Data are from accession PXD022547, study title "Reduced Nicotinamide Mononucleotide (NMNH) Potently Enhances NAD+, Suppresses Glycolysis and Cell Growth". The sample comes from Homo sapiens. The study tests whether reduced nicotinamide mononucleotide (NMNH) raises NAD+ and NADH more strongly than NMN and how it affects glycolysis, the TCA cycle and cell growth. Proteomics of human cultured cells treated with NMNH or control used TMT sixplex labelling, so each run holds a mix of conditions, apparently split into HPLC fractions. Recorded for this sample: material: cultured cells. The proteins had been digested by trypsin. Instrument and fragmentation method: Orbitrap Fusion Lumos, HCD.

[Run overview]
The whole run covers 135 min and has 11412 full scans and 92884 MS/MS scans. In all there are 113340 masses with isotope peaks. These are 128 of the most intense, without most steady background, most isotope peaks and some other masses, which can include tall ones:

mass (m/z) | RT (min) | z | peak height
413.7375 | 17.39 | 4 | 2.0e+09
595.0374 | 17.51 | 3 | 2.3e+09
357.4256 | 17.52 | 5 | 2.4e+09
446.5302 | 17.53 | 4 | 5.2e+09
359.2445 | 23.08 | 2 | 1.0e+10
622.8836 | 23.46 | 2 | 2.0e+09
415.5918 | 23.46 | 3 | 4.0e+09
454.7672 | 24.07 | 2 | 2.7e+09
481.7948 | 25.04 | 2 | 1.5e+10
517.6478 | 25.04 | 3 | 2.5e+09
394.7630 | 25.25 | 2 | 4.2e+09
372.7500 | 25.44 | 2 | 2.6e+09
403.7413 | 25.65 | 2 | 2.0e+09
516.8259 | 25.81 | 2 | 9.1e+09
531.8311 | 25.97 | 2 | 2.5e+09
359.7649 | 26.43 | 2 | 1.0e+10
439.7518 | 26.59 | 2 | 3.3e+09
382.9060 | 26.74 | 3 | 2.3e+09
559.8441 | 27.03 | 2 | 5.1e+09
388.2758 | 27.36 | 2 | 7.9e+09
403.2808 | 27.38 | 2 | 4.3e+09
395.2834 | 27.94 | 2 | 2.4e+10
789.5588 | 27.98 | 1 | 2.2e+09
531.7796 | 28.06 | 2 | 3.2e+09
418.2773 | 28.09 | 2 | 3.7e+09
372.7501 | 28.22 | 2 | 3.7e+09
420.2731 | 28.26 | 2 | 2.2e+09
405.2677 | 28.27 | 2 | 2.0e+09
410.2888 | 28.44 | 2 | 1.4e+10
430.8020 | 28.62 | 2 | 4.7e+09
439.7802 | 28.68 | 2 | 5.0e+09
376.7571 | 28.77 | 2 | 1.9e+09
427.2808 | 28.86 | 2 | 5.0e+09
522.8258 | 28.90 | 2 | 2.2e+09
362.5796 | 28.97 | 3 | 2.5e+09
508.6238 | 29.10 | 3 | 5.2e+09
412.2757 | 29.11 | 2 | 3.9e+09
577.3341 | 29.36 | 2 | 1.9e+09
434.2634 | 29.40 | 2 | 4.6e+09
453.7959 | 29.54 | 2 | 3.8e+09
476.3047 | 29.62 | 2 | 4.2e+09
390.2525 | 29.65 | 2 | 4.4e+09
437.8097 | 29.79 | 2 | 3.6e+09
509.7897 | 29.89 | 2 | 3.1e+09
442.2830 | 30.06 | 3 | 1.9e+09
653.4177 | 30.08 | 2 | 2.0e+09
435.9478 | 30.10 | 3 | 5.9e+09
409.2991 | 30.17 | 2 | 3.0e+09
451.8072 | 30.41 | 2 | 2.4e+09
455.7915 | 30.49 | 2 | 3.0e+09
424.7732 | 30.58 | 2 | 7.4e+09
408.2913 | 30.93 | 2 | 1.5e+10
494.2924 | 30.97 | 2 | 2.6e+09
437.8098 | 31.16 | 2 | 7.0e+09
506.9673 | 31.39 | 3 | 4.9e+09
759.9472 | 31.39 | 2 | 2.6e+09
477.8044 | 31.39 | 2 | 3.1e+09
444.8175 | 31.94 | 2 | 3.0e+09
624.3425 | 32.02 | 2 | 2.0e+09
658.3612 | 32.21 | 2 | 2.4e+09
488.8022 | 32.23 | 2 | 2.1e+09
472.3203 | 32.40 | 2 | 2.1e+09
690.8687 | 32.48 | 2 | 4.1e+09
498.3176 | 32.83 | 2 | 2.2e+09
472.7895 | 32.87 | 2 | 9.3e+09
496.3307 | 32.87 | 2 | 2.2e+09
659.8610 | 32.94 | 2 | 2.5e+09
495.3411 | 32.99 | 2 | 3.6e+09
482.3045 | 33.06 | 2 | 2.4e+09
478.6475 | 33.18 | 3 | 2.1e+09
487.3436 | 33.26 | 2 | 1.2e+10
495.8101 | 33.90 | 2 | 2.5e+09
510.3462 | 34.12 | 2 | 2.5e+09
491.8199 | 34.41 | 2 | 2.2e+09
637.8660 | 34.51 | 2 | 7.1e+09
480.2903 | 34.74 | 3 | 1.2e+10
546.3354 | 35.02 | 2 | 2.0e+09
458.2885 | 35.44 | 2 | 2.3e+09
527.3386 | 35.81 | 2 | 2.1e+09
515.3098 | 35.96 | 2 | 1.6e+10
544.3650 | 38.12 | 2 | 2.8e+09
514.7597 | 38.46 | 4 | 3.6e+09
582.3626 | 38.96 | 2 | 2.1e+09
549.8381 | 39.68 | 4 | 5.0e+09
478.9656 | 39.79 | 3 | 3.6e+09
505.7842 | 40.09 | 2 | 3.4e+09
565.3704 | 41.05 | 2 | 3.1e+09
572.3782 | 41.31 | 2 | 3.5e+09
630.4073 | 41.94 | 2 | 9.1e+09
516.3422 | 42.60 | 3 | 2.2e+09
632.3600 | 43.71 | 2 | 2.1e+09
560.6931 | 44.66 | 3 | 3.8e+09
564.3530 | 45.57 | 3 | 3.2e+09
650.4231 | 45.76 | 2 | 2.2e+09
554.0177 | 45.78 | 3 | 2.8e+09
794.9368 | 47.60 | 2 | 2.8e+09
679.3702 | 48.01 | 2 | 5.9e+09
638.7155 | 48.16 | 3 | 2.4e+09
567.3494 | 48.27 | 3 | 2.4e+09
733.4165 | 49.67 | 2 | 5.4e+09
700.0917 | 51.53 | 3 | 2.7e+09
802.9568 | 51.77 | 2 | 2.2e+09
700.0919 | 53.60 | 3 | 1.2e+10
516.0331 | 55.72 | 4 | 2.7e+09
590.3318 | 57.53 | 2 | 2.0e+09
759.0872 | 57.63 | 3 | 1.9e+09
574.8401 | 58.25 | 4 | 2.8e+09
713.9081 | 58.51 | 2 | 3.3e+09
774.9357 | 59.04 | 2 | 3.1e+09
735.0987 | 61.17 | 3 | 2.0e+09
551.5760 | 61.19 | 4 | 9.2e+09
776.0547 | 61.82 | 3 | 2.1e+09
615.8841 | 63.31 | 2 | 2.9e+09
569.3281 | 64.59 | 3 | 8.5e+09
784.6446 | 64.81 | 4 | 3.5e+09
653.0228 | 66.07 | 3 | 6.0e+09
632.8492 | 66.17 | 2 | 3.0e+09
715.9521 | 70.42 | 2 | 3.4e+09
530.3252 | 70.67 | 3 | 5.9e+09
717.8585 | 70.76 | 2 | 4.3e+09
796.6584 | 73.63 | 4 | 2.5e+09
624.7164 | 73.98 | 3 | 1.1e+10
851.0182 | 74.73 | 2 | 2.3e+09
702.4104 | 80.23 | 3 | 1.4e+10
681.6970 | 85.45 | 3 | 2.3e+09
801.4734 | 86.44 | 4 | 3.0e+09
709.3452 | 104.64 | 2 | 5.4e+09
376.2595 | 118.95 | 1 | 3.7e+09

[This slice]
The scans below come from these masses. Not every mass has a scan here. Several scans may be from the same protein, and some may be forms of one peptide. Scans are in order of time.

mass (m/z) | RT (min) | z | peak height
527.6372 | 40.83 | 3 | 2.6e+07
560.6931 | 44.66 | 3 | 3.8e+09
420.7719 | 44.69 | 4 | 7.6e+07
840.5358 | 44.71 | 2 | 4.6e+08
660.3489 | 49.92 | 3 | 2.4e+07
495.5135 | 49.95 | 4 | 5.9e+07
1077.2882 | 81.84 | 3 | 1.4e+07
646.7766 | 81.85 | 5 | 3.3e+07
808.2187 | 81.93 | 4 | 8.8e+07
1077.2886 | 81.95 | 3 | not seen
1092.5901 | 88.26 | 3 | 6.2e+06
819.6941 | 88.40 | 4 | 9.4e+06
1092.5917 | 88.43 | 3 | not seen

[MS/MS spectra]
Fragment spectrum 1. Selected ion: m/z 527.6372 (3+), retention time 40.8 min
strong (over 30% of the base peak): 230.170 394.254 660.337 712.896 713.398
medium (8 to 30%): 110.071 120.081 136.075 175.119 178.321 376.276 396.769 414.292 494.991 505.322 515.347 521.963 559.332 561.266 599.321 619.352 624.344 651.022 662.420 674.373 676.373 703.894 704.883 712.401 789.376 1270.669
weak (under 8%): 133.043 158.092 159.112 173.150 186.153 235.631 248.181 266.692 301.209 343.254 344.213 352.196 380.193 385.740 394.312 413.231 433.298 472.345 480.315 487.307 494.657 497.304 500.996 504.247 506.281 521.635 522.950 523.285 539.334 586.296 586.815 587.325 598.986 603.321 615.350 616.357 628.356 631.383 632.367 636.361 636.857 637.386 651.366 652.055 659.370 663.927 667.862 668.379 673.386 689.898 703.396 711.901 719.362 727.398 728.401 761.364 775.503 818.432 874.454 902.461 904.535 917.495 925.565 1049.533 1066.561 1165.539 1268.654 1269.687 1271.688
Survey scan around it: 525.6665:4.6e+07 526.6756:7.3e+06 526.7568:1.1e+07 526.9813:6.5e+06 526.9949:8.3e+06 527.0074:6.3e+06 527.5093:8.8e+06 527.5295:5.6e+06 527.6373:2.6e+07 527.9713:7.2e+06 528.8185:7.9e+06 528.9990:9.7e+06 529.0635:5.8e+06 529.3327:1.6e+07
Marked peaks: {"y1": 175.12, "y2²⁺": 266.69, "y4²⁺": 396.77, "y7²⁺": 539.33, "y8²⁺": 619.35, "b1": 344.21, "b2": 504.25, "b3": 561.27, "b4": 660.34, "b5": 789.38, "b6": 902.46, "b7": 1049.53, "b8²⁺": 703.89, "y1-NH3": 158.09, "y2-NH3": 515.35, "y3-NH3": 662.42, "y4-NH3": 775.50, "y5-NH3": 904.54, "precursor-H2O³⁺": 521.64, "precursor-NH3³⁺": 521.96, "immonium F": 120.08, "immonium C(cam)": 133.04, "intact tag": 230.17}
Best candidate: [TMT6plex]-NC[Carbamidomethyl]GVELFK[TMT6plex]R
Posterior probability: 99%
Source protein: Carbamoyl-phosphate synthase [ammonia], mitochondrial (CPS1, P31327)

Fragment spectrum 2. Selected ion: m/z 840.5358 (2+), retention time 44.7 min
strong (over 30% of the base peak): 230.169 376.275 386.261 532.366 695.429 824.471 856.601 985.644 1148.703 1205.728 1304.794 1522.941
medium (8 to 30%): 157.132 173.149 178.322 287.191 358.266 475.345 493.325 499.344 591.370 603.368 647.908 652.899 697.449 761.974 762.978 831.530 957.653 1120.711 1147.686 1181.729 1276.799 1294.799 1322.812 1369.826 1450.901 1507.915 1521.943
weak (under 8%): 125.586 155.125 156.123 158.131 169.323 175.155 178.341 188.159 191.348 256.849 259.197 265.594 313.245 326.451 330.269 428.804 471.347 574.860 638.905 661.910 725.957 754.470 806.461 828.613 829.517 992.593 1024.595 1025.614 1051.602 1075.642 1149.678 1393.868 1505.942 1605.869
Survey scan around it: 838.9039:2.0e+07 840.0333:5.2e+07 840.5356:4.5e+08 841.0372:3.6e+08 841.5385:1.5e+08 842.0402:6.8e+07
Marked peaks: {"y1": 376.28, "y2": 475.35, "y3": 532.37, "y4": 695.43, "y5": 824.47, "y6": 1181.73, "y6²⁺": 591.37, "y7²⁺": 647.91, "y8": 1393.87, "y8²⁺": 697.45, "b1": 287.19, "b2": 386.26, "b3": 499.34, "b4": 856.60, "b4²⁺": 428.80, "b5": 985.64, "b5²⁺": 493.33, "b6": 1148.70, "b6²⁺": 574.86, "b7": 1205.73, "b7²⁺": 603.37, "b8": 1304.79, "b8²⁺": 652.90, "y5-H2O": 806.46, "y7-H2O": 1276.80, "y7-H2O²⁺": 638.91, "a1": 259.20, "a2": 358.27, "a3": 471.35, "a5": 957.65, "a6": 1120.71, "precursor-H2O²⁺": 831.53, "intact tag": 230.17}
Best candidate: [TMT6plex]-GVLK[TMT6plex]EYGVK[TMT6plex]
Posterior probability: 99%
Source protein: Carbamoyl-phosphate synthase [ammonia], mitochondrial (CPS1, P31327)

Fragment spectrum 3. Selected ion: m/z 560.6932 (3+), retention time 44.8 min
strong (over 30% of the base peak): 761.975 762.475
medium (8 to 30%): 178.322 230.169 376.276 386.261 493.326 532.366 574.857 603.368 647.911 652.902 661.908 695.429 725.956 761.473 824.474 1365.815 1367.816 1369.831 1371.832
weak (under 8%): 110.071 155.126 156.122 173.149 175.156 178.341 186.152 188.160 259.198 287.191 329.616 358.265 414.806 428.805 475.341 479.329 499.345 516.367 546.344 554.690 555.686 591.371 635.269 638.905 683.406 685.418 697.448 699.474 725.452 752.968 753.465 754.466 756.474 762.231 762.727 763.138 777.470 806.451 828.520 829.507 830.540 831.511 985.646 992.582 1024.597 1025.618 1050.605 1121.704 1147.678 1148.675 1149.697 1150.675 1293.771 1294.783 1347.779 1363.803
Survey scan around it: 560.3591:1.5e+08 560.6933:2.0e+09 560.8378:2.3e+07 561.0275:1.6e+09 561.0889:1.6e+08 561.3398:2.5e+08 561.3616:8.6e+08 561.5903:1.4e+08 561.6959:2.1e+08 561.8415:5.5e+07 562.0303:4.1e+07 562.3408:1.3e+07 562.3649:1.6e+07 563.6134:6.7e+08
Same neutral mass as scan 2, at another charge and at about the same time. Recurring here: scan 2's y1, y2, y3, y4, y5, y6²⁺, y7²⁺ and y8²⁺.
Marked peaks: {"y1": 376.28, "y2": 475.34, "y3": 532.37, "y4": 695.43, "y5": 824.47, "y6²⁺": 591.37, "y7²⁺": 647.91, "y8²⁺": 697.45, "b1": 287.19, "b2": 386.26, "b3": 499.35, "b4²⁺": 428.81, "b5": 985.65, "b5²⁺": 493.33, "b6²⁺": 574.86, "b7²⁺": 603.37, "b8²⁺": 652.90, "y7-H2O²⁺": 638.91, "a1": 259.20, "a2": 358.27, "precursor-H2O³⁺": 554.69, "intact tag": 230.17}
Best candidate: [TMT6plex]-GVLK[TMT6plex]EYGVK[TMT6plex]
Posterior probability: 99%
Source protein: Carbamoyl-phosphate synthase [ammonia], mitochondrial (CPS1, P31327)

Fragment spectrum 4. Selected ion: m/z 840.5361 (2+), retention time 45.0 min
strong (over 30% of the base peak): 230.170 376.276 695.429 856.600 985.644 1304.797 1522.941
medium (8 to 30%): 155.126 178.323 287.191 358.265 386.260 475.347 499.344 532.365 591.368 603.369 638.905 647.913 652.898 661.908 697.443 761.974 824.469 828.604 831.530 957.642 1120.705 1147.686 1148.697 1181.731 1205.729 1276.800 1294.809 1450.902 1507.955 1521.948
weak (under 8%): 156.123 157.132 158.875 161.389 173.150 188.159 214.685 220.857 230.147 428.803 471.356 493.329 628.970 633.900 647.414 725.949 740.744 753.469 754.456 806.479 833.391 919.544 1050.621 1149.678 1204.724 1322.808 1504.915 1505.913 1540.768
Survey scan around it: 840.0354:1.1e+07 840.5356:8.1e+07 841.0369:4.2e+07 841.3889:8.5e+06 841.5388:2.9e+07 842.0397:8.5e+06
The same neutral mass as scan 3, in a different charge state and at about the same time. Shared peaks include scan 3's y1, y2, y3, y4, y5, y6²⁺, y7²⁺ and y8²⁺.
Marked peaks: {"y1": 376.28, "y2": 475.35, "y3": 532.37, "y4": 695.43, "y5": 824.47, "y6": 1181.73, "y6²⁺": 591.37, "y7": 1294.81, "y7²⁺": 647.91, "y8²⁺": 697.44, "b1": 287.19, "b2": 386.26, "b3": 499.34, "b4": 856.60, "b4²⁺": 428.80, "b5": 985.64, "b5²⁺": 493.33, "b6": 1148.70, "b7": 1205.73, "b7²⁺": 603.37, "b8": 1304.80, "b8²⁺": 652.90, "y7-H2O": 1276.80, "y7-H2O²⁺": 638.91, "a2": 358.27, "a4": 828.60, "a6": 1120.71, "precursor-H2O²⁺": 831.53, "intact tag": 230.17}
Best candidate: [TMT6plex]-GVLK[TMT6plex]EYGVK[TMT6plex]
Posterior probability: 99%
Source protein: Carbamoyl-phosphate synthase [ammonia], mitochondrial (CPS1, P31327)

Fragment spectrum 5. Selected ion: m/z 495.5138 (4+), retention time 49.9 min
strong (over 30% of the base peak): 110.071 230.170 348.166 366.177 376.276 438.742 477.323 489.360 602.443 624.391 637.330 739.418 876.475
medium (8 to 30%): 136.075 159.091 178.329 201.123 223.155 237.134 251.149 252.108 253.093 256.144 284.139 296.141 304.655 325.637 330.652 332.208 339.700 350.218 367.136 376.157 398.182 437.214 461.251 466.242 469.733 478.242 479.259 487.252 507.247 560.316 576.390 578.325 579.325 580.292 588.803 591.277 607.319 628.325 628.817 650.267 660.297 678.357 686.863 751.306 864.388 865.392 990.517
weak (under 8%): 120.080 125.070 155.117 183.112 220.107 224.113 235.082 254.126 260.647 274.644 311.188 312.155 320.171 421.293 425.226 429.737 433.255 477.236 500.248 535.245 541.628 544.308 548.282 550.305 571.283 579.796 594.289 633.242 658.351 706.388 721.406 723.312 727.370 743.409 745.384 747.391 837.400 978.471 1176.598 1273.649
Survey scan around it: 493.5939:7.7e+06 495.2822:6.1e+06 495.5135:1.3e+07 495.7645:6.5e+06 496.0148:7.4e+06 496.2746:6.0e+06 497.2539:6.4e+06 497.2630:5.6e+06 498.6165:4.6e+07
Marked peaks: {"y1": 376.28, "y2": 477.32, "y3": 624.39, "y4": 739.42, "y5": 876.48, "y5²⁺": 438.74, "y6": 990.52, "y7": 1176.60, "y7²⁺": 588.80, "y8": 1273.65, "y8²⁺": 637.33, "y8³⁺": 425.23, "y9²⁺": 686.86, "y10²⁺": 743.41, "y11³⁺": 541.63, "b6": 607.32, "b7": 706.39, "y4-H2O": 721.41, "y5-H2O²⁺": 429.74, "y6-NH3²⁺": 487.25, "y7-H2O²⁺": 579.80, "y7-NH3²⁺": 580.29, "y8-H2O²⁺": 628.33, "y8-NH3²⁺": 628.82, "a6": 579.33, "int HL-CO": 223.16, "int NH-CO": 224.11, "int VH": 237.13, "int HL": 251.15, "int NH": 252.11, "int HD": 253.09, "int PW-CO": 256.14, "int PW": 284.14, "int EVH-H2O": 348.17, "int VHL": 350.22, "int EVH": 366.18, "int NHD": 367.14, "int PWN": 398.18, "int AEVH": 437.21, "int EVHL": 479.26, "int PWNH": 535.25, "int PWNHD": 650.27, "immonium H": 110.07, "immonium F": 120.08, "immonium W": 159.09, "intact tag": 230.17}
Best candidate: GAEVHLVPWNHDFTK[TMT6plex]
Posterior probability: 99%
Source protein: Carbamoyl-phosphate synthase [ammonia], mitochondrial (CPS1, P31327)

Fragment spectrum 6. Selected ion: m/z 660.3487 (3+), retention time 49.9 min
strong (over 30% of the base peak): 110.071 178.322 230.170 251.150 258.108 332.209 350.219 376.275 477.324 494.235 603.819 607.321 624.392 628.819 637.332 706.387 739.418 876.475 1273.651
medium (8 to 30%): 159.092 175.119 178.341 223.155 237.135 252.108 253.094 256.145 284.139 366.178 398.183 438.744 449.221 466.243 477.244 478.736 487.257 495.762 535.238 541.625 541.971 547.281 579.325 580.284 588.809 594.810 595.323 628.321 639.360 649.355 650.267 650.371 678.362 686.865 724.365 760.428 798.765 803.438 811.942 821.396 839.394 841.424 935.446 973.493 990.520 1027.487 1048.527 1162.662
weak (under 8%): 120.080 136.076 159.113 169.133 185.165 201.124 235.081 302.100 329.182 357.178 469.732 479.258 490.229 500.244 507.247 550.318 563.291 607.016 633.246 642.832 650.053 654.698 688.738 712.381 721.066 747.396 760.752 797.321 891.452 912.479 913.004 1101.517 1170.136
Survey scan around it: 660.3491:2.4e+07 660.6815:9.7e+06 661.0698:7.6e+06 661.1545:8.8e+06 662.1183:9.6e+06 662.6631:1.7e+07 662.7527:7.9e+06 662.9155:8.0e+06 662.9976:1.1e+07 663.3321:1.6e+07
Same neutral mass as scan 5, at another charge and at about the same time. The peaks in common include that scan's y4, y5, y5²⁺, y6, y7²⁺, y8, y8²⁺ and y9²⁺.
Marked peaks: {"y1": 376.28, "y2": 477.32, "y3": 624.39, "y4": 739.42, "y5": 876.48, "y5²⁺": 438.74, "y6": 990.52, "y6²⁺": 495.76, "y7²⁺": 588.81, "y8": 1273.65, "y8²⁺": 637.33, "y9²⁺": 686.87, "y11²⁺": 811.94, "b3": 258.11, "b4": 357.18, "b5": 494.24, "b6": 607.32, "b7": 706.39, "b8": 803.44, "y6-NH3": 973.49, "y6-NH3²⁺": 487.26, "y7-NH3²⁺": 580.28, "y8-H2O²⁺": 628.32, "y8-NH3²⁺": 628.82, "a4": 329.18, "a5": 466.24, "a6": 579.33, "int HL-CO": 223.16, "int VH": 237.14, "int HL": 251.15, "int NH": 252.11, "int HD": 253.09, "int PW-CO": 256.15, "int PW": 284.14, "int VHL": 350.22, "int EVH": 366.18, "int PWN": 398.18, "int EVHL": 479.26, "int PWNH": 535.24, "int PWNHD": 650.27, "immonium H": 110.07, "immonium F": 120.08, "immonium W": 159.09, "intact tag": 230.17}
Best candidate: GAEVHLVPWNHDFTK[TMT6plex]
Posterior probability: 99%
Source protein: Carbamoyl-phosphate synthase [ammonia], mitochondrial (CPS1, P31327)

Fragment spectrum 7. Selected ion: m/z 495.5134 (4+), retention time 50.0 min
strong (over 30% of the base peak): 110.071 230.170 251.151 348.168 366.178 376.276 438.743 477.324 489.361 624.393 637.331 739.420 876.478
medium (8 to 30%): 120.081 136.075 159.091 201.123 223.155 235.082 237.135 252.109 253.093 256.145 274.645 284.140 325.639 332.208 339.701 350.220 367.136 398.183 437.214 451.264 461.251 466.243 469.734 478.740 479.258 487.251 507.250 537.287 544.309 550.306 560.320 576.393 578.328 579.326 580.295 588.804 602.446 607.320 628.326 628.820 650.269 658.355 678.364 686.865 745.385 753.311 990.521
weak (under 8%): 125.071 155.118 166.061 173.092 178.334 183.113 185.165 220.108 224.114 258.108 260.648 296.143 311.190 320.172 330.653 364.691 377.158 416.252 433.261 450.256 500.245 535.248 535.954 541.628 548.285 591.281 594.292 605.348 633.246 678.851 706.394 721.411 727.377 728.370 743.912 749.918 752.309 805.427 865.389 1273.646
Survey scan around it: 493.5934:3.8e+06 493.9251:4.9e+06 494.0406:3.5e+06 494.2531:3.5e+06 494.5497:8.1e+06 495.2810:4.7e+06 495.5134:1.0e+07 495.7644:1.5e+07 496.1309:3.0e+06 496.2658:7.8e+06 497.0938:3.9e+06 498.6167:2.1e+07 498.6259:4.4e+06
Same neutral mass as scan 6, at another charge and at about the same time. Shared peaks include scan 6's y4, y5, y5²⁺, y6, y7²⁺, y8, y8²⁺ and y9²⁺.
Marked peaks: {"y1": 376.28, "y2": 477.32, "y3": 624.39, "y4": 739.42, "y5": 876.48, "y5²⁺": 438.74, "y6": 990.52, "y7²⁺": 588.80, "y8": 1273.65, "y8²⁺": 637.33, "y9²⁺": 686.87, "y11³⁺": 541.63, "b3": 258.11, "b6": 607.32, "b7": 706.39, "y4-H2O": 721.41, "y6-NH3²⁺": 487.25, "y7-NH3²⁺": 580.30, "y8-H2O²⁺": 628.33, "y8-NH3²⁺": 628.82, "a6": 579.33, "int HL-CO": 223.16, "int NH-CO": 224.11, "int VH": 237.14, "int HL": 251.15, "int NH": 252.11, "int HD": 253.09, "int PW-CO": 256.15, "int PW": 284.14, "int EVH-H2O": 348.17, "int VHL": 350.22, "int EVH": 366.18, "int NHD": 367.14, "int PWN": 398.18, "int AEVH": 437.21, "int EVHL": 479.26, "int PWNHD": 650.27, "immonium H": 110.07, "immonium F": 120.08, "immonium W": 159.09, "intact tag": 230.17}
Best candidate: GAEVHLVPWNHDFTK[TMT6plex]
Posterior probability: 99%
Source protein: Carbamoyl-phosphate synthase [ammonia], mitochondrial (CPS1, P31327)

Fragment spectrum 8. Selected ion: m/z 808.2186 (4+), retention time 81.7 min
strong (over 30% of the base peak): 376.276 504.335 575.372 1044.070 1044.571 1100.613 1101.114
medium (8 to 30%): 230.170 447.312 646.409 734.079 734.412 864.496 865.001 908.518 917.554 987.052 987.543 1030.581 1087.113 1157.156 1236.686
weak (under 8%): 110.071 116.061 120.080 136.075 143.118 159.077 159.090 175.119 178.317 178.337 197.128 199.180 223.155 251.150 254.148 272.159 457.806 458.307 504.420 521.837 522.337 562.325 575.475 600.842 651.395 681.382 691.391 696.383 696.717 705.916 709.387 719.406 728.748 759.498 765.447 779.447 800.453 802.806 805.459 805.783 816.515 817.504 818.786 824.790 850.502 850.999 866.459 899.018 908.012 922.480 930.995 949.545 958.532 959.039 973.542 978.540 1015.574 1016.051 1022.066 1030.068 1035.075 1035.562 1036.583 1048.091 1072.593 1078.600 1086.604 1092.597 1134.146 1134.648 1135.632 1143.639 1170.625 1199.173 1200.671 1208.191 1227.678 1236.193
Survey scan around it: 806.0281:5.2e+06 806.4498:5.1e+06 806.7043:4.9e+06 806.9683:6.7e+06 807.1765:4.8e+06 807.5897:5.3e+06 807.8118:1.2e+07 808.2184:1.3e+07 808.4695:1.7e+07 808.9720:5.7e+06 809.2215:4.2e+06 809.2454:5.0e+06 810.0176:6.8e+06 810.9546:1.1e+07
Marked peaks: {"y1": 376.28, "y2": 447.31, "y3": 504.34, "y4": 575.37, "y5": 646.41, "y6": 759.50, "y7": 816.52, "y8": 917.55, "b8": 1200.67, "b8²⁺": 600.84, "b10²⁺": 705.92, "b11²⁺": 779.45, "b13²⁺": 864.50, "b14²⁺": 908.01, "b15²⁺": 958.53, "b16²⁺": 987.05, "b17²⁺": 1044.07, "b17³⁺": 696.38, "b18²⁺": 1100.61, "b18³⁺": 734.08, "b19²⁺": 1157.16, "b20³⁺": 805.46, "b21²⁺": 1236.19, "b14-H2O²⁺": 899.02, "b16-NH3²⁺": 978.54, "b17-H2O²⁺": 1035.08, "b17-NH3²⁺": 1035.56, "b20-NH3²⁺": 1199.17, "b21-NH3²⁺": 1227.68, "a2": 199.18, "int TG": 159.08, "int ITG-H2O": 254.15, "int ITG": 272.16, "immonium F": 120.08, "intact tag": 230.17, "b17³⁺ 13C": 696.72, "b18³⁺ 13C": 734.41, "b13²⁺ 13C": 865.00, "b14²⁺ 13C": 908.52, "b15²⁺ 13C": 959.04, "b17²⁺ 13C": 1044.57, "b18²⁺ 13C": 1101.11}
Best candidate: ILESDRK[TMT6plex]EPLFGISTGNLITGLAAGAK[TMT6plex]
Posterior probability: 99%
Source protein: Carbamoyl-phosphate synthase [ammonia], mitochondrial (CPS1, P31327)

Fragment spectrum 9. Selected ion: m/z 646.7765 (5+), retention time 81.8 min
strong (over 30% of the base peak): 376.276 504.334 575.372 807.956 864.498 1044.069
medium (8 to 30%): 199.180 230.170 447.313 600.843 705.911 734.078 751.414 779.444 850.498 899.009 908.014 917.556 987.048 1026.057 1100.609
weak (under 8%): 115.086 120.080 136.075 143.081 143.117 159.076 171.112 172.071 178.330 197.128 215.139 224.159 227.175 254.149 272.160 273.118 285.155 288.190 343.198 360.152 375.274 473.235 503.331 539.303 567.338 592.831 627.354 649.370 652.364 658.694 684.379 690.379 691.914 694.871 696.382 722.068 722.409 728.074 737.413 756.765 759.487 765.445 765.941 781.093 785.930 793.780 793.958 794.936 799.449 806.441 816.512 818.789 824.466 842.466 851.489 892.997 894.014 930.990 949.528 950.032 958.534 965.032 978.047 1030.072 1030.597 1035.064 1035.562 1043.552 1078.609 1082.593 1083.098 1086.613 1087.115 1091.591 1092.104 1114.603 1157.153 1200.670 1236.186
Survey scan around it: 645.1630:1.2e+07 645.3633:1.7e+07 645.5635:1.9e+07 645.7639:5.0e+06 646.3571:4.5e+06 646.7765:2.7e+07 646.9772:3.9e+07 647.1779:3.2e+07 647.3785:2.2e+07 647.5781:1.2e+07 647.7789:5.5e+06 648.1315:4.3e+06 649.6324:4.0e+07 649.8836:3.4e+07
The same neutral mass as scan 8, at another charge and at about the same time. The peaks in common include that scan's b21²⁺, y1, y2, y3, y4, y6, y7 and y8.
Marked peaks: {"y1": 376.28, "y2": 447.31, "y2²⁺": 224.16, "y3": 504.33, "y4": 575.37, "y4²⁺": 288.19, "y6": 759.49, "y7": 816.51, "y8": 917.56, "b2": 227.18, "b8": 1200.67, "b8²⁺": 600.84, "b9²⁺": 649.37, "b10²⁺": 705.91, "b11²⁺": 779.44, "b12²⁺": 807.96, "b13²⁺": 864.50, "b14²⁺": 908.01, "b15²⁺": 958.53, "b16²⁺": 987.05, "b17²⁺": 1044.07, "b17³⁺": 696.38, "b18²⁺": 1100.61, "b18³⁺": 734.08, "b19²⁺": 1157.15, "b21²⁺": 1236.19, "b21³⁺": 824.47, "b12-NH3²⁺": 799.45, "b14-H2O²⁺": 899.01, "b15-H2O²⁺": 949.53, "b15-NH3²⁺": 950.03, "b16-H2O²⁺": 978.05, "b17-H2O²⁺": 1035.06, "b17-NH3²⁺": 1035.56, "b18-NH3²⁺": 1092.10, "a2": 199.18, "int AA-CO": 115.09, "int AA": 143.08, "int GI-CO": 143.12, "int TG": 159.08, "int GI": 171.11, "int GN": 172.07, "int IT-H2O": 197.13, "int IT": 215.14, "int ITG-H2O": 254.15, "int ITG": 272.16, "int TGN": 273.12, "int GNL": 285.16, "int TGLA": 343.20, "int STGN": 360.15, "immonium F": 120.08, "intact tag": 230.17}
Best candidate: ILESDRK[TMT6plex]EPLFGISTGNLITGLAAGAK[TMT6plex]
Posterior probability: 99%
Source protein: Carbamoyl-phosphate synthase [ammonia], mitochondrial (CPS1, P31327)

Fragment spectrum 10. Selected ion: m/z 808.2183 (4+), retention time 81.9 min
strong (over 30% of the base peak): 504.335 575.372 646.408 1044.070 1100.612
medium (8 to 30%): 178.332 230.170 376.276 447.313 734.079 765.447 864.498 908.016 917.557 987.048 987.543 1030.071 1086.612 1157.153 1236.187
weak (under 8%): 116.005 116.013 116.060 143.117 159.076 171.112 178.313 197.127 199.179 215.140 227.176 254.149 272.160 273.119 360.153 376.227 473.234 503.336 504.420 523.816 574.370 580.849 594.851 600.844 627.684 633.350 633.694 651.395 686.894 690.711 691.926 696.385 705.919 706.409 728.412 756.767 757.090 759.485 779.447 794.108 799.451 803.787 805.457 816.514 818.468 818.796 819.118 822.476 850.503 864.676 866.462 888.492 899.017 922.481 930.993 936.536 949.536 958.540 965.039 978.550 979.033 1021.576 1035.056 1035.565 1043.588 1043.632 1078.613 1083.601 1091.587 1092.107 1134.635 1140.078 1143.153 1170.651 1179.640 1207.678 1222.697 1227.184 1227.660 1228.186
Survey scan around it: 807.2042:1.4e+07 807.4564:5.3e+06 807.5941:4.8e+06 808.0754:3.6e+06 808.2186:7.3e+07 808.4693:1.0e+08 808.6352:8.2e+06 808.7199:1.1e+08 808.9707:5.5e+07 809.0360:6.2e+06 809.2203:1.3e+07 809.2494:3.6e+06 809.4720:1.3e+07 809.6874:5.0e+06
Same precursor as scan 8 and at about the same time. Recurring here: scan 8's b21²⁺, y1, y2, y3, y4, y5, y7 and y8.
Marked peaks: {"y1": 376.28, "y2": 447.31, "y3": 504.34, "y4": 575.37, "y5": 646.41, "y7": 816.51, "y8": 917.56, "b2": 227.18, "b8²⁺": 600.84, "b10²⁺": 705.92, "b11²⁺": 779.45, "b13²⁺": 864.50, "b14²⁺": 908.02, "b15²⁺": 958.54, "b16²⁺": 987.05, "b17²⁺": 1044.07, "b17³⁺": 696.39, "b18²⁺": 1100.61, "b18³⁺": 734.08, "b19²⁺": 1157.15, "b20²⁺": 1207.68, "b20³⁺": 805.46, "b21²⁺": 1236.19, "b12-NH3²⁺": 799.45, "b14-H2O²⁺": 899.02, "b15-H2O²⁺": 949.54, "b17-NH3²⁺": 1035.57, "b18-NH3²⁺": 1092.11, "b21-H2O²⁺": 1227.18, "a2": 199.18, "int GI-CO": 143.12, "int TG": 159.08, "int GI": 171.11, "int IT-H2O": 197.13, "int IT": 215.14, "int ITG-H2O": 254.15, "int ITG": 272.16, "int TGN": 273.12, "int STGN": 360.15, "intact tag": 230.17, "b16²⁺ 13C": 987.54}
Best candidate: ILESDRK[TMT6plex]EPLFGISTGNLITGLAAGAK[TMT6plex]
Posterior probability: 99%
Source protein: Carbamoyl-phosphate synthase [ammonia], mitochondrial (CPS1, P31327)

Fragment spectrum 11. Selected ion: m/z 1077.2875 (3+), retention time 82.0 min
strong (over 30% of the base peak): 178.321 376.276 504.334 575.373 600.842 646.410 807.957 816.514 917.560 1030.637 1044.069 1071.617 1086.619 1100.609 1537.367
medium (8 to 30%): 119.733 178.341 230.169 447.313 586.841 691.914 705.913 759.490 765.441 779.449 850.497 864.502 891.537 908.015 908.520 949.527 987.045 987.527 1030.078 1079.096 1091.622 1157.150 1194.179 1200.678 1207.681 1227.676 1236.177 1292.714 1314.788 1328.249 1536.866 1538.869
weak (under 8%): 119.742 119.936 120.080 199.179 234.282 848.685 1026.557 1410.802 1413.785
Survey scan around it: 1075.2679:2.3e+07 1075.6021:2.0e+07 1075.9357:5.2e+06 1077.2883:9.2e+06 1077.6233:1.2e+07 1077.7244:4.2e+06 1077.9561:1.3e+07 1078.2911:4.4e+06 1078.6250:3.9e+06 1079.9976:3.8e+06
Same neutral mass as scan 10, in a different charge state and at about the same time. Shared peaks include that scan's b21²⁺, y1, y2, y3, y4, y5, y7 and y8.
Marked peaks: {"y1": 376.28, "y2": 447.31, "y3": 504.33, "y4": 575.37, "y5": 646.41, "y6": 759.49, "y7": 816.51, "y8": 917.56, "y9": 1030.64, "y12": 1314.79, "b8": 1200.68, "b8²⁺": 600.84, "b10": 1410.80, "b10²⁺": 705.91, "b11²⁺": 779.45, "b12²⁺": 807.96, "b13²⁺": 864.50, "b14²⁺": 908.02, "b16²⁺": 987.05, "b17²⁺": 1044.07, "b18²⁺": 1100.61, "b19²⁺": 1157.15, "b20²⁺": 1207.68, "b21²⁺": 1236.18, "b22²⁺": 1292.71, "b23²⁺": 1328.25, "b15-H2O²⁺": 949.53, "b18-H2O²⁺": 1091.62, "b21-NH3²⁺": 1227.68, "a2": 199.18, "immonium F": 120.08, "intact tag": 230.17, "b14²⁺ 13C": 908.52}
Best candidate: ILESDRK[TMT6plex]EPLFGISTGNLITGLAAGAK[TMT6plex]
Posterior probability: 99%
Source protein: Carbamoyl-phosphate synthase [ammonia], mitochondrial (CPS1, P31327)

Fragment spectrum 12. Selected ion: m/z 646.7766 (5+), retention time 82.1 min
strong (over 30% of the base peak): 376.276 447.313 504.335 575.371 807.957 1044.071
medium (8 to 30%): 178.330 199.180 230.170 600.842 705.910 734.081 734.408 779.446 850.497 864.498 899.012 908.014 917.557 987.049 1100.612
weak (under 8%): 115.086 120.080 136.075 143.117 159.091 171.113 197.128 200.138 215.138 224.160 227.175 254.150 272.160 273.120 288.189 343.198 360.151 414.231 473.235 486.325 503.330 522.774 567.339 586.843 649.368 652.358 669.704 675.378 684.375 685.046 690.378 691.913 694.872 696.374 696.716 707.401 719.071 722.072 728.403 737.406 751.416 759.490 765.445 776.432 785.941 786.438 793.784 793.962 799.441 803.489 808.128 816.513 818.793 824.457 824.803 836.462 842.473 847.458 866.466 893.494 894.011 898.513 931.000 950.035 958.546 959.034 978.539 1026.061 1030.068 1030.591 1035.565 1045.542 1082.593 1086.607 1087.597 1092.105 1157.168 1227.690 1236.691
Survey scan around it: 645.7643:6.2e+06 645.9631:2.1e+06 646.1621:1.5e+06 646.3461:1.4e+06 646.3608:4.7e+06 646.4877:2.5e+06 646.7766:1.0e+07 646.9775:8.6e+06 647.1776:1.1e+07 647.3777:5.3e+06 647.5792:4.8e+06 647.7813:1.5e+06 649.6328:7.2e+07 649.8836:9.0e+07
The same precursor as scan 9 and at about the same time. Shared peaks include that scan's y2, y2²⁺, y3, y4, y4²⁺, y6, y7 and y8.
Marked peaks: {"y1": 376.28, "y2": 447.31, "y2²⁺": 224.16, "y3": 504.34, "y4": 575.37, "y4²⁺": 288.19, "y6": 759.49, "y7": 816.51, "y8": 917.56, "b2": 227.18, "b8²⁺": 600.84, "b9²⁺": 649.37, "b10²⁺": 705.91, "b11²⁺": 779.45, "b12²⁺": 807.96, "b13²⁺": 864.50, "b14²⁺": 908.01, "b15²⁺": 958.55, "b16²⁺": 987.05, "b17²⁺": 1044.07, "b18²⁺": 1100.61, "b18³⁺": 734.08, "b21³⁺": 824.46, "y3-H2O": 486.33, "b12-NH3²⁺": 799.44, "b14-H2O²⁺": 899.01, "b16-NH3²⁺": 978.54, "b17-NH3²⁺": 1035.57, "b18-NH3²⁺": 1092.11, "a2": 199.18, "int GI-CO": 143.12, "int GI": 171.11, "int IT-H2O": 197.13, "int IT": 215.14, "int ITG-H2O": 254.15, "int ITG": 272.16, "int TGN": 273.12, "int TGLA": 343.20, "int STGN": 360.15, "immonium F": 120.08, "intact tag": 230.17}
Best candidate: ILESDRK[TMT6plex]EPLFGISTGNLITGLAAGAK[TMT6plex]
Posterior probability: 99%
Source protein: Carbamoyl-phosphate synthase [ammonia], mitochondrial (CPS1, P31327)

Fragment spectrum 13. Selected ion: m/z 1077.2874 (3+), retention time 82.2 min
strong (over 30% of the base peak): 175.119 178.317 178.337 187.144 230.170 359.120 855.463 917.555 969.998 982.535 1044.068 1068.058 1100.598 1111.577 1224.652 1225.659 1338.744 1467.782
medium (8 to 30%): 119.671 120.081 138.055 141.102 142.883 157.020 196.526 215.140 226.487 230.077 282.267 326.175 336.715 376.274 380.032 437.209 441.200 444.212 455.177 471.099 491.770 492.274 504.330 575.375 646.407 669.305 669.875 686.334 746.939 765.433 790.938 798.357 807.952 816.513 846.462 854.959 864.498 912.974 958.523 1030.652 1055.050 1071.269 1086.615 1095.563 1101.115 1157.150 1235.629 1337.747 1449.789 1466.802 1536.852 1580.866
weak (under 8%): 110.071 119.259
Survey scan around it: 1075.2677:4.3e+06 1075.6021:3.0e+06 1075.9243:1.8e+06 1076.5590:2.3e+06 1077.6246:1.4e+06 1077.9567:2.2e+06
The same precursor as scan 11 and at about the same time. Shared peaks include scan 11's b19²⁺, y1, y3, y4, y5, y7, y8 and y9.
Marked peaks: {"y1": 376.27, "y3": 504.33, "y4": 575.38, "y5": 646.41, "y7": 816.51, "y8": 917.56, "y9": 1030.65, "b12²⁺": 807.95, "b13²⁺": 864.50, "b15²⁺": 958.52, "b17²⁺": 1044.07, "b18²⁺": 1100.60, "b19²⁺": 1157.15, "precursor-H2O³⁺": 1071.27, "immonium F": 120.08, "intact tag": 230.17}
Best candidate: ILESDRK[TMT6plex]EPLFGISTGNLITGLAAGAK[TMT6plex]
Posterior probability: 90%
Source protein: Carbamoyl-phosphate synthase [ammonia], mitochondrial (CPS1, P31327)

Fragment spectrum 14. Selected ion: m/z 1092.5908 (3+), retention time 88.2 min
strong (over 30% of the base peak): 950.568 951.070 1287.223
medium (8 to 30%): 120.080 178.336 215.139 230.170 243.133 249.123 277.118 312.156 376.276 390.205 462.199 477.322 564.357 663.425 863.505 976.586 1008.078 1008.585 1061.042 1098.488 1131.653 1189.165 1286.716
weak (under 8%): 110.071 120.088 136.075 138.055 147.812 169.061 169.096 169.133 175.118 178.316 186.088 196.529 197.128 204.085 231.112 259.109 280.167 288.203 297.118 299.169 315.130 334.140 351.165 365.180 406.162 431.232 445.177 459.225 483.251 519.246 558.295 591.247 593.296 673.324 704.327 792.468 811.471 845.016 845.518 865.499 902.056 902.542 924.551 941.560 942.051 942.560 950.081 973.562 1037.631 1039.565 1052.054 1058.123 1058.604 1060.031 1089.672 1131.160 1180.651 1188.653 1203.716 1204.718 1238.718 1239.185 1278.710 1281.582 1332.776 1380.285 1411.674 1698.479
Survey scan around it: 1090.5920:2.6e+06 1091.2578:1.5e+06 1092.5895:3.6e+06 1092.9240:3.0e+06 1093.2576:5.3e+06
Marked peaks: {"y1": 376.28, "y2": 477.32, "y3": 564.36, "y4": 663.43, "y5": 792.47, "y6": 863.51, "y7": 976.59, "y8": 1089.67, "y9": 1203.72, "y11²⁺": 845.02, "y13²⁺": 950.57, "y14²⁺": 1008.08, "y16²⁺": 1131.16, "y17²⁺": 1188.65, "y19²⁺": 1286.72, "b2": 243.13, "b3": 390.21, "b4": 519.25, "b6": 704.33, "y13-H2O²⁺": 941.56, "y13-NH3²⁺": 942.05, "a2": 215.14, "int EGQ-H2O": 297.12, "int PVD": 312.16, "int EGQ": 315.13, "int FEG": 334.14, "int EFE": 406.16, "int PVDF": 459.23, "int FEGQ": 462.20, "int PVDFV": 558.30, "int PVDFVD": 673.32, "int PNK[TMT6plex]QNL": 924.55, "immonium F": 120.08, "intact tag": 230.17, "y11²⁺ 13C": 845.52, "y13-NH3²⁺ 13C": 942.56, "y13²⁺ 13C": 951.07, "y14²⁺ 13C": 1008.59, "y16²⁺ 13C": 1131.65, "y9 13C": 1204.72}
Best candidate: IEFEGQPVDFVDPNK[TMT6plex]QNLIAEVSTK[TMT6plex]
Posterior probability: 99%
Source protein: Carbamoyl-phosphate synthase [ammonia], mitochondrial (CPS1, P31327)

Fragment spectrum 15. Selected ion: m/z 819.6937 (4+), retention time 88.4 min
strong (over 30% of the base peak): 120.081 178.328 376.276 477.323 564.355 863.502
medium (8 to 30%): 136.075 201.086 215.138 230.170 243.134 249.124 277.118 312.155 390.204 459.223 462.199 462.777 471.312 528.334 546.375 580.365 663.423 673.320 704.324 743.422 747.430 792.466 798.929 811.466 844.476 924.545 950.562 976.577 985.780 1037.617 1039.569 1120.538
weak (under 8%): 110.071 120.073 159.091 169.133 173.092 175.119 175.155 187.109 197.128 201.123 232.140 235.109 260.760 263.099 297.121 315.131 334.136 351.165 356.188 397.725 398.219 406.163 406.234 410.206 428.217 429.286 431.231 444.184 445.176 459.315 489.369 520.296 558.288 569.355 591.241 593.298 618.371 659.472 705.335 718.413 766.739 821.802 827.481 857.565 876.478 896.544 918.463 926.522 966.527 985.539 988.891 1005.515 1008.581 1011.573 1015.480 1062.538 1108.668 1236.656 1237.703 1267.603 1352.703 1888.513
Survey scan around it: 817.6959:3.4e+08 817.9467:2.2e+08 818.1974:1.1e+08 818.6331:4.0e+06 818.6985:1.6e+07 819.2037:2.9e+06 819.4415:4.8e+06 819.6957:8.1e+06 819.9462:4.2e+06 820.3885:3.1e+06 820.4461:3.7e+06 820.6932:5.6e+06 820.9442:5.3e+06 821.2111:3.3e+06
The same neutral mass as scan 14, at another charge and at about the same time. The peaks in common include that scan's b6, y1, y2, y3, y4, y5, y6 and y13²⁺.
Marked peaks: {"y1": 376.28, "y2": 477.32, "y3": 564.36, "y4": 663.42, "y5": 792.47, "y6": 863.50, "y13²⁺": 950.56, "b2": 243.13, "b3": 390.20, "b6": 704.32, "b9": 1015.48, "y2-H2O": 459.32, "a2": 215.14, "int EGQ-H2O": 297.12, "int PVD": 312.16, "int EGQ": 315.13, "int EFE": 406.16, "int PVDF": 459.22, "int FEGQ": 462.20, "int PVDFV": 558.29, "int PVDFVD": 673.32, "int PNK[TMT6plex]QN": 811.47, "int PNK[TMT6plex]QNL": 924.55, "immonium F": 120.08, "intact tag": 230.17}
Best candidate: IEFEGQPVDFVDPNK[TMT6plex]QNLIAEVSTK[TMT6plex]
Posterior probability: 99%
Source protein: Carbamoyl-phosphate synthase [ammonia], mitochondrial (CPS1, P31327)

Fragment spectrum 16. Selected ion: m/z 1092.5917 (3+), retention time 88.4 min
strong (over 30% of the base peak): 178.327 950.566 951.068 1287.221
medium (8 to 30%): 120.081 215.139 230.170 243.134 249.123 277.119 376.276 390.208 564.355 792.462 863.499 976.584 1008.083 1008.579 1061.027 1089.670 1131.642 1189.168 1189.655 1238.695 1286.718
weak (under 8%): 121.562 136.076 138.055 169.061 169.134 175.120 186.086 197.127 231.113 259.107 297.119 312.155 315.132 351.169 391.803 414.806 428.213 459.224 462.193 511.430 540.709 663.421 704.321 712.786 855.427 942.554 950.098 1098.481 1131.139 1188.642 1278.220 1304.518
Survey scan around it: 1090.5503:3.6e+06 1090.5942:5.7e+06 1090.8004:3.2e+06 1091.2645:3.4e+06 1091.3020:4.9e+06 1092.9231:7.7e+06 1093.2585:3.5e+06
The same precursor as scan 14 and at about the same time. The peaks in common include that scan's y6, y7, y8, y13²⁺, y14²⁺, y16²⁺, y17²⁺ and y19²⁺.
Marked peaks: {"y1": 376.28, "y3": 564.36, "y4": 663.42, "y5": 792.46, "y6": 863.50, "y7": 976.58, "y8": 1089.67, "y13²⁺": 950.57, "y14²⁺": 1008.08, "y16²⁺": 1131.14, "y17²⁺": 1188.64, "y19²⁺": 1286.72, "b2": 243.13, "b6": 704.32, "y19-NH3²⁺": 1278.22, "a2": 215.14, "int PVD": 312.16, "int PVDF": 459.22, "int FEGQ": 462.19, "immonium F": 120.08, "intact tag": 230.17, "y13²⁺ 13C": 951.07, "y14²⁺ 13C": 1008.58, "y16²⁺ 13C": 1131.64}
Best candidate: IEFEGQPVDFVDPNK[TMT6plex]QNLIAEVSTK[TMT6plex]
Posterior probability: 99%
Source protein: Carbamoyl-phosphate synthase [ammonia], mitochondrial (CPS1, P31327)

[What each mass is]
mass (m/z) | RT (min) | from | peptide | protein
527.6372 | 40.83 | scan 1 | [TMT6plex]-NC[Carbamidomethyl]GVELFK[TMT6plex]R | CPS1
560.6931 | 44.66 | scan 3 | [TMT6plex]-GVLK[TMT6plex]EYGVK[TMT6plex] | CPS1
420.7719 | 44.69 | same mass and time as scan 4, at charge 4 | [TMT6plex]-GVLK[TMT6plex]EYGVK[TMT6plex] | CPS1
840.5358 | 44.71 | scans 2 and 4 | [TMT6plex]-GVLK[TMT6plex]EYGVK[TMT6plex] | CPS1
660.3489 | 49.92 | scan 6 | GAEVHLVPWNHDFTK[TMT6plex] | CPS1
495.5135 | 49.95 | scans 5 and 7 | GAEVHLVPWNHDFTK[TMT6plex] | CPS1
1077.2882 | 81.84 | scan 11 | ILESDRK[TMT6plex]EPLFGISTGNLITGLAAGAK[TMT6plex] | CPS1
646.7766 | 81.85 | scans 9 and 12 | ILESDRK[TMT6plex]EPLFGISTGNLITGLAAGAK[TMT6plex] | CPS1
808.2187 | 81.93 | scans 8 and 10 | ILESDRK[TMT6plex]EPLFGISTGNLITGLAAGAK[TMT6plex] | CPS1
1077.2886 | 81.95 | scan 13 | ILESDRK[TMT6plex]EPLFGISTGNLITGLAAGAK[TMT6plex] | CPS1
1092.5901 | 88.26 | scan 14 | IEFEGQPVDFVDPNK[TMT6plex]QNLIAEVSTK[TMT6plex] | CPS1
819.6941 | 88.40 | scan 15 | IEFEGQPVDFVDPNK[TMT6plex]QNLIAEVSTK[TMT6plex] | CPS1
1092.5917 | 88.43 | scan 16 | IEFEGQPVDFVDPNK[TMT6plex]QNLIAEVSTK[TMT6plex] | CPS1

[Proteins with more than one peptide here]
- Scans 1, 2, 3, 4, 5, 6, 7, 8, 9, 10, 11, 12, 13, 14, 15 and 16: 5 peptides of Carbamoyl-phosphate synthase [ammonia], mitochondrial (CPS1, P31327). These scans cover residues 183-207, 239-253, 281-307 and 515-532 of its 1500 residues.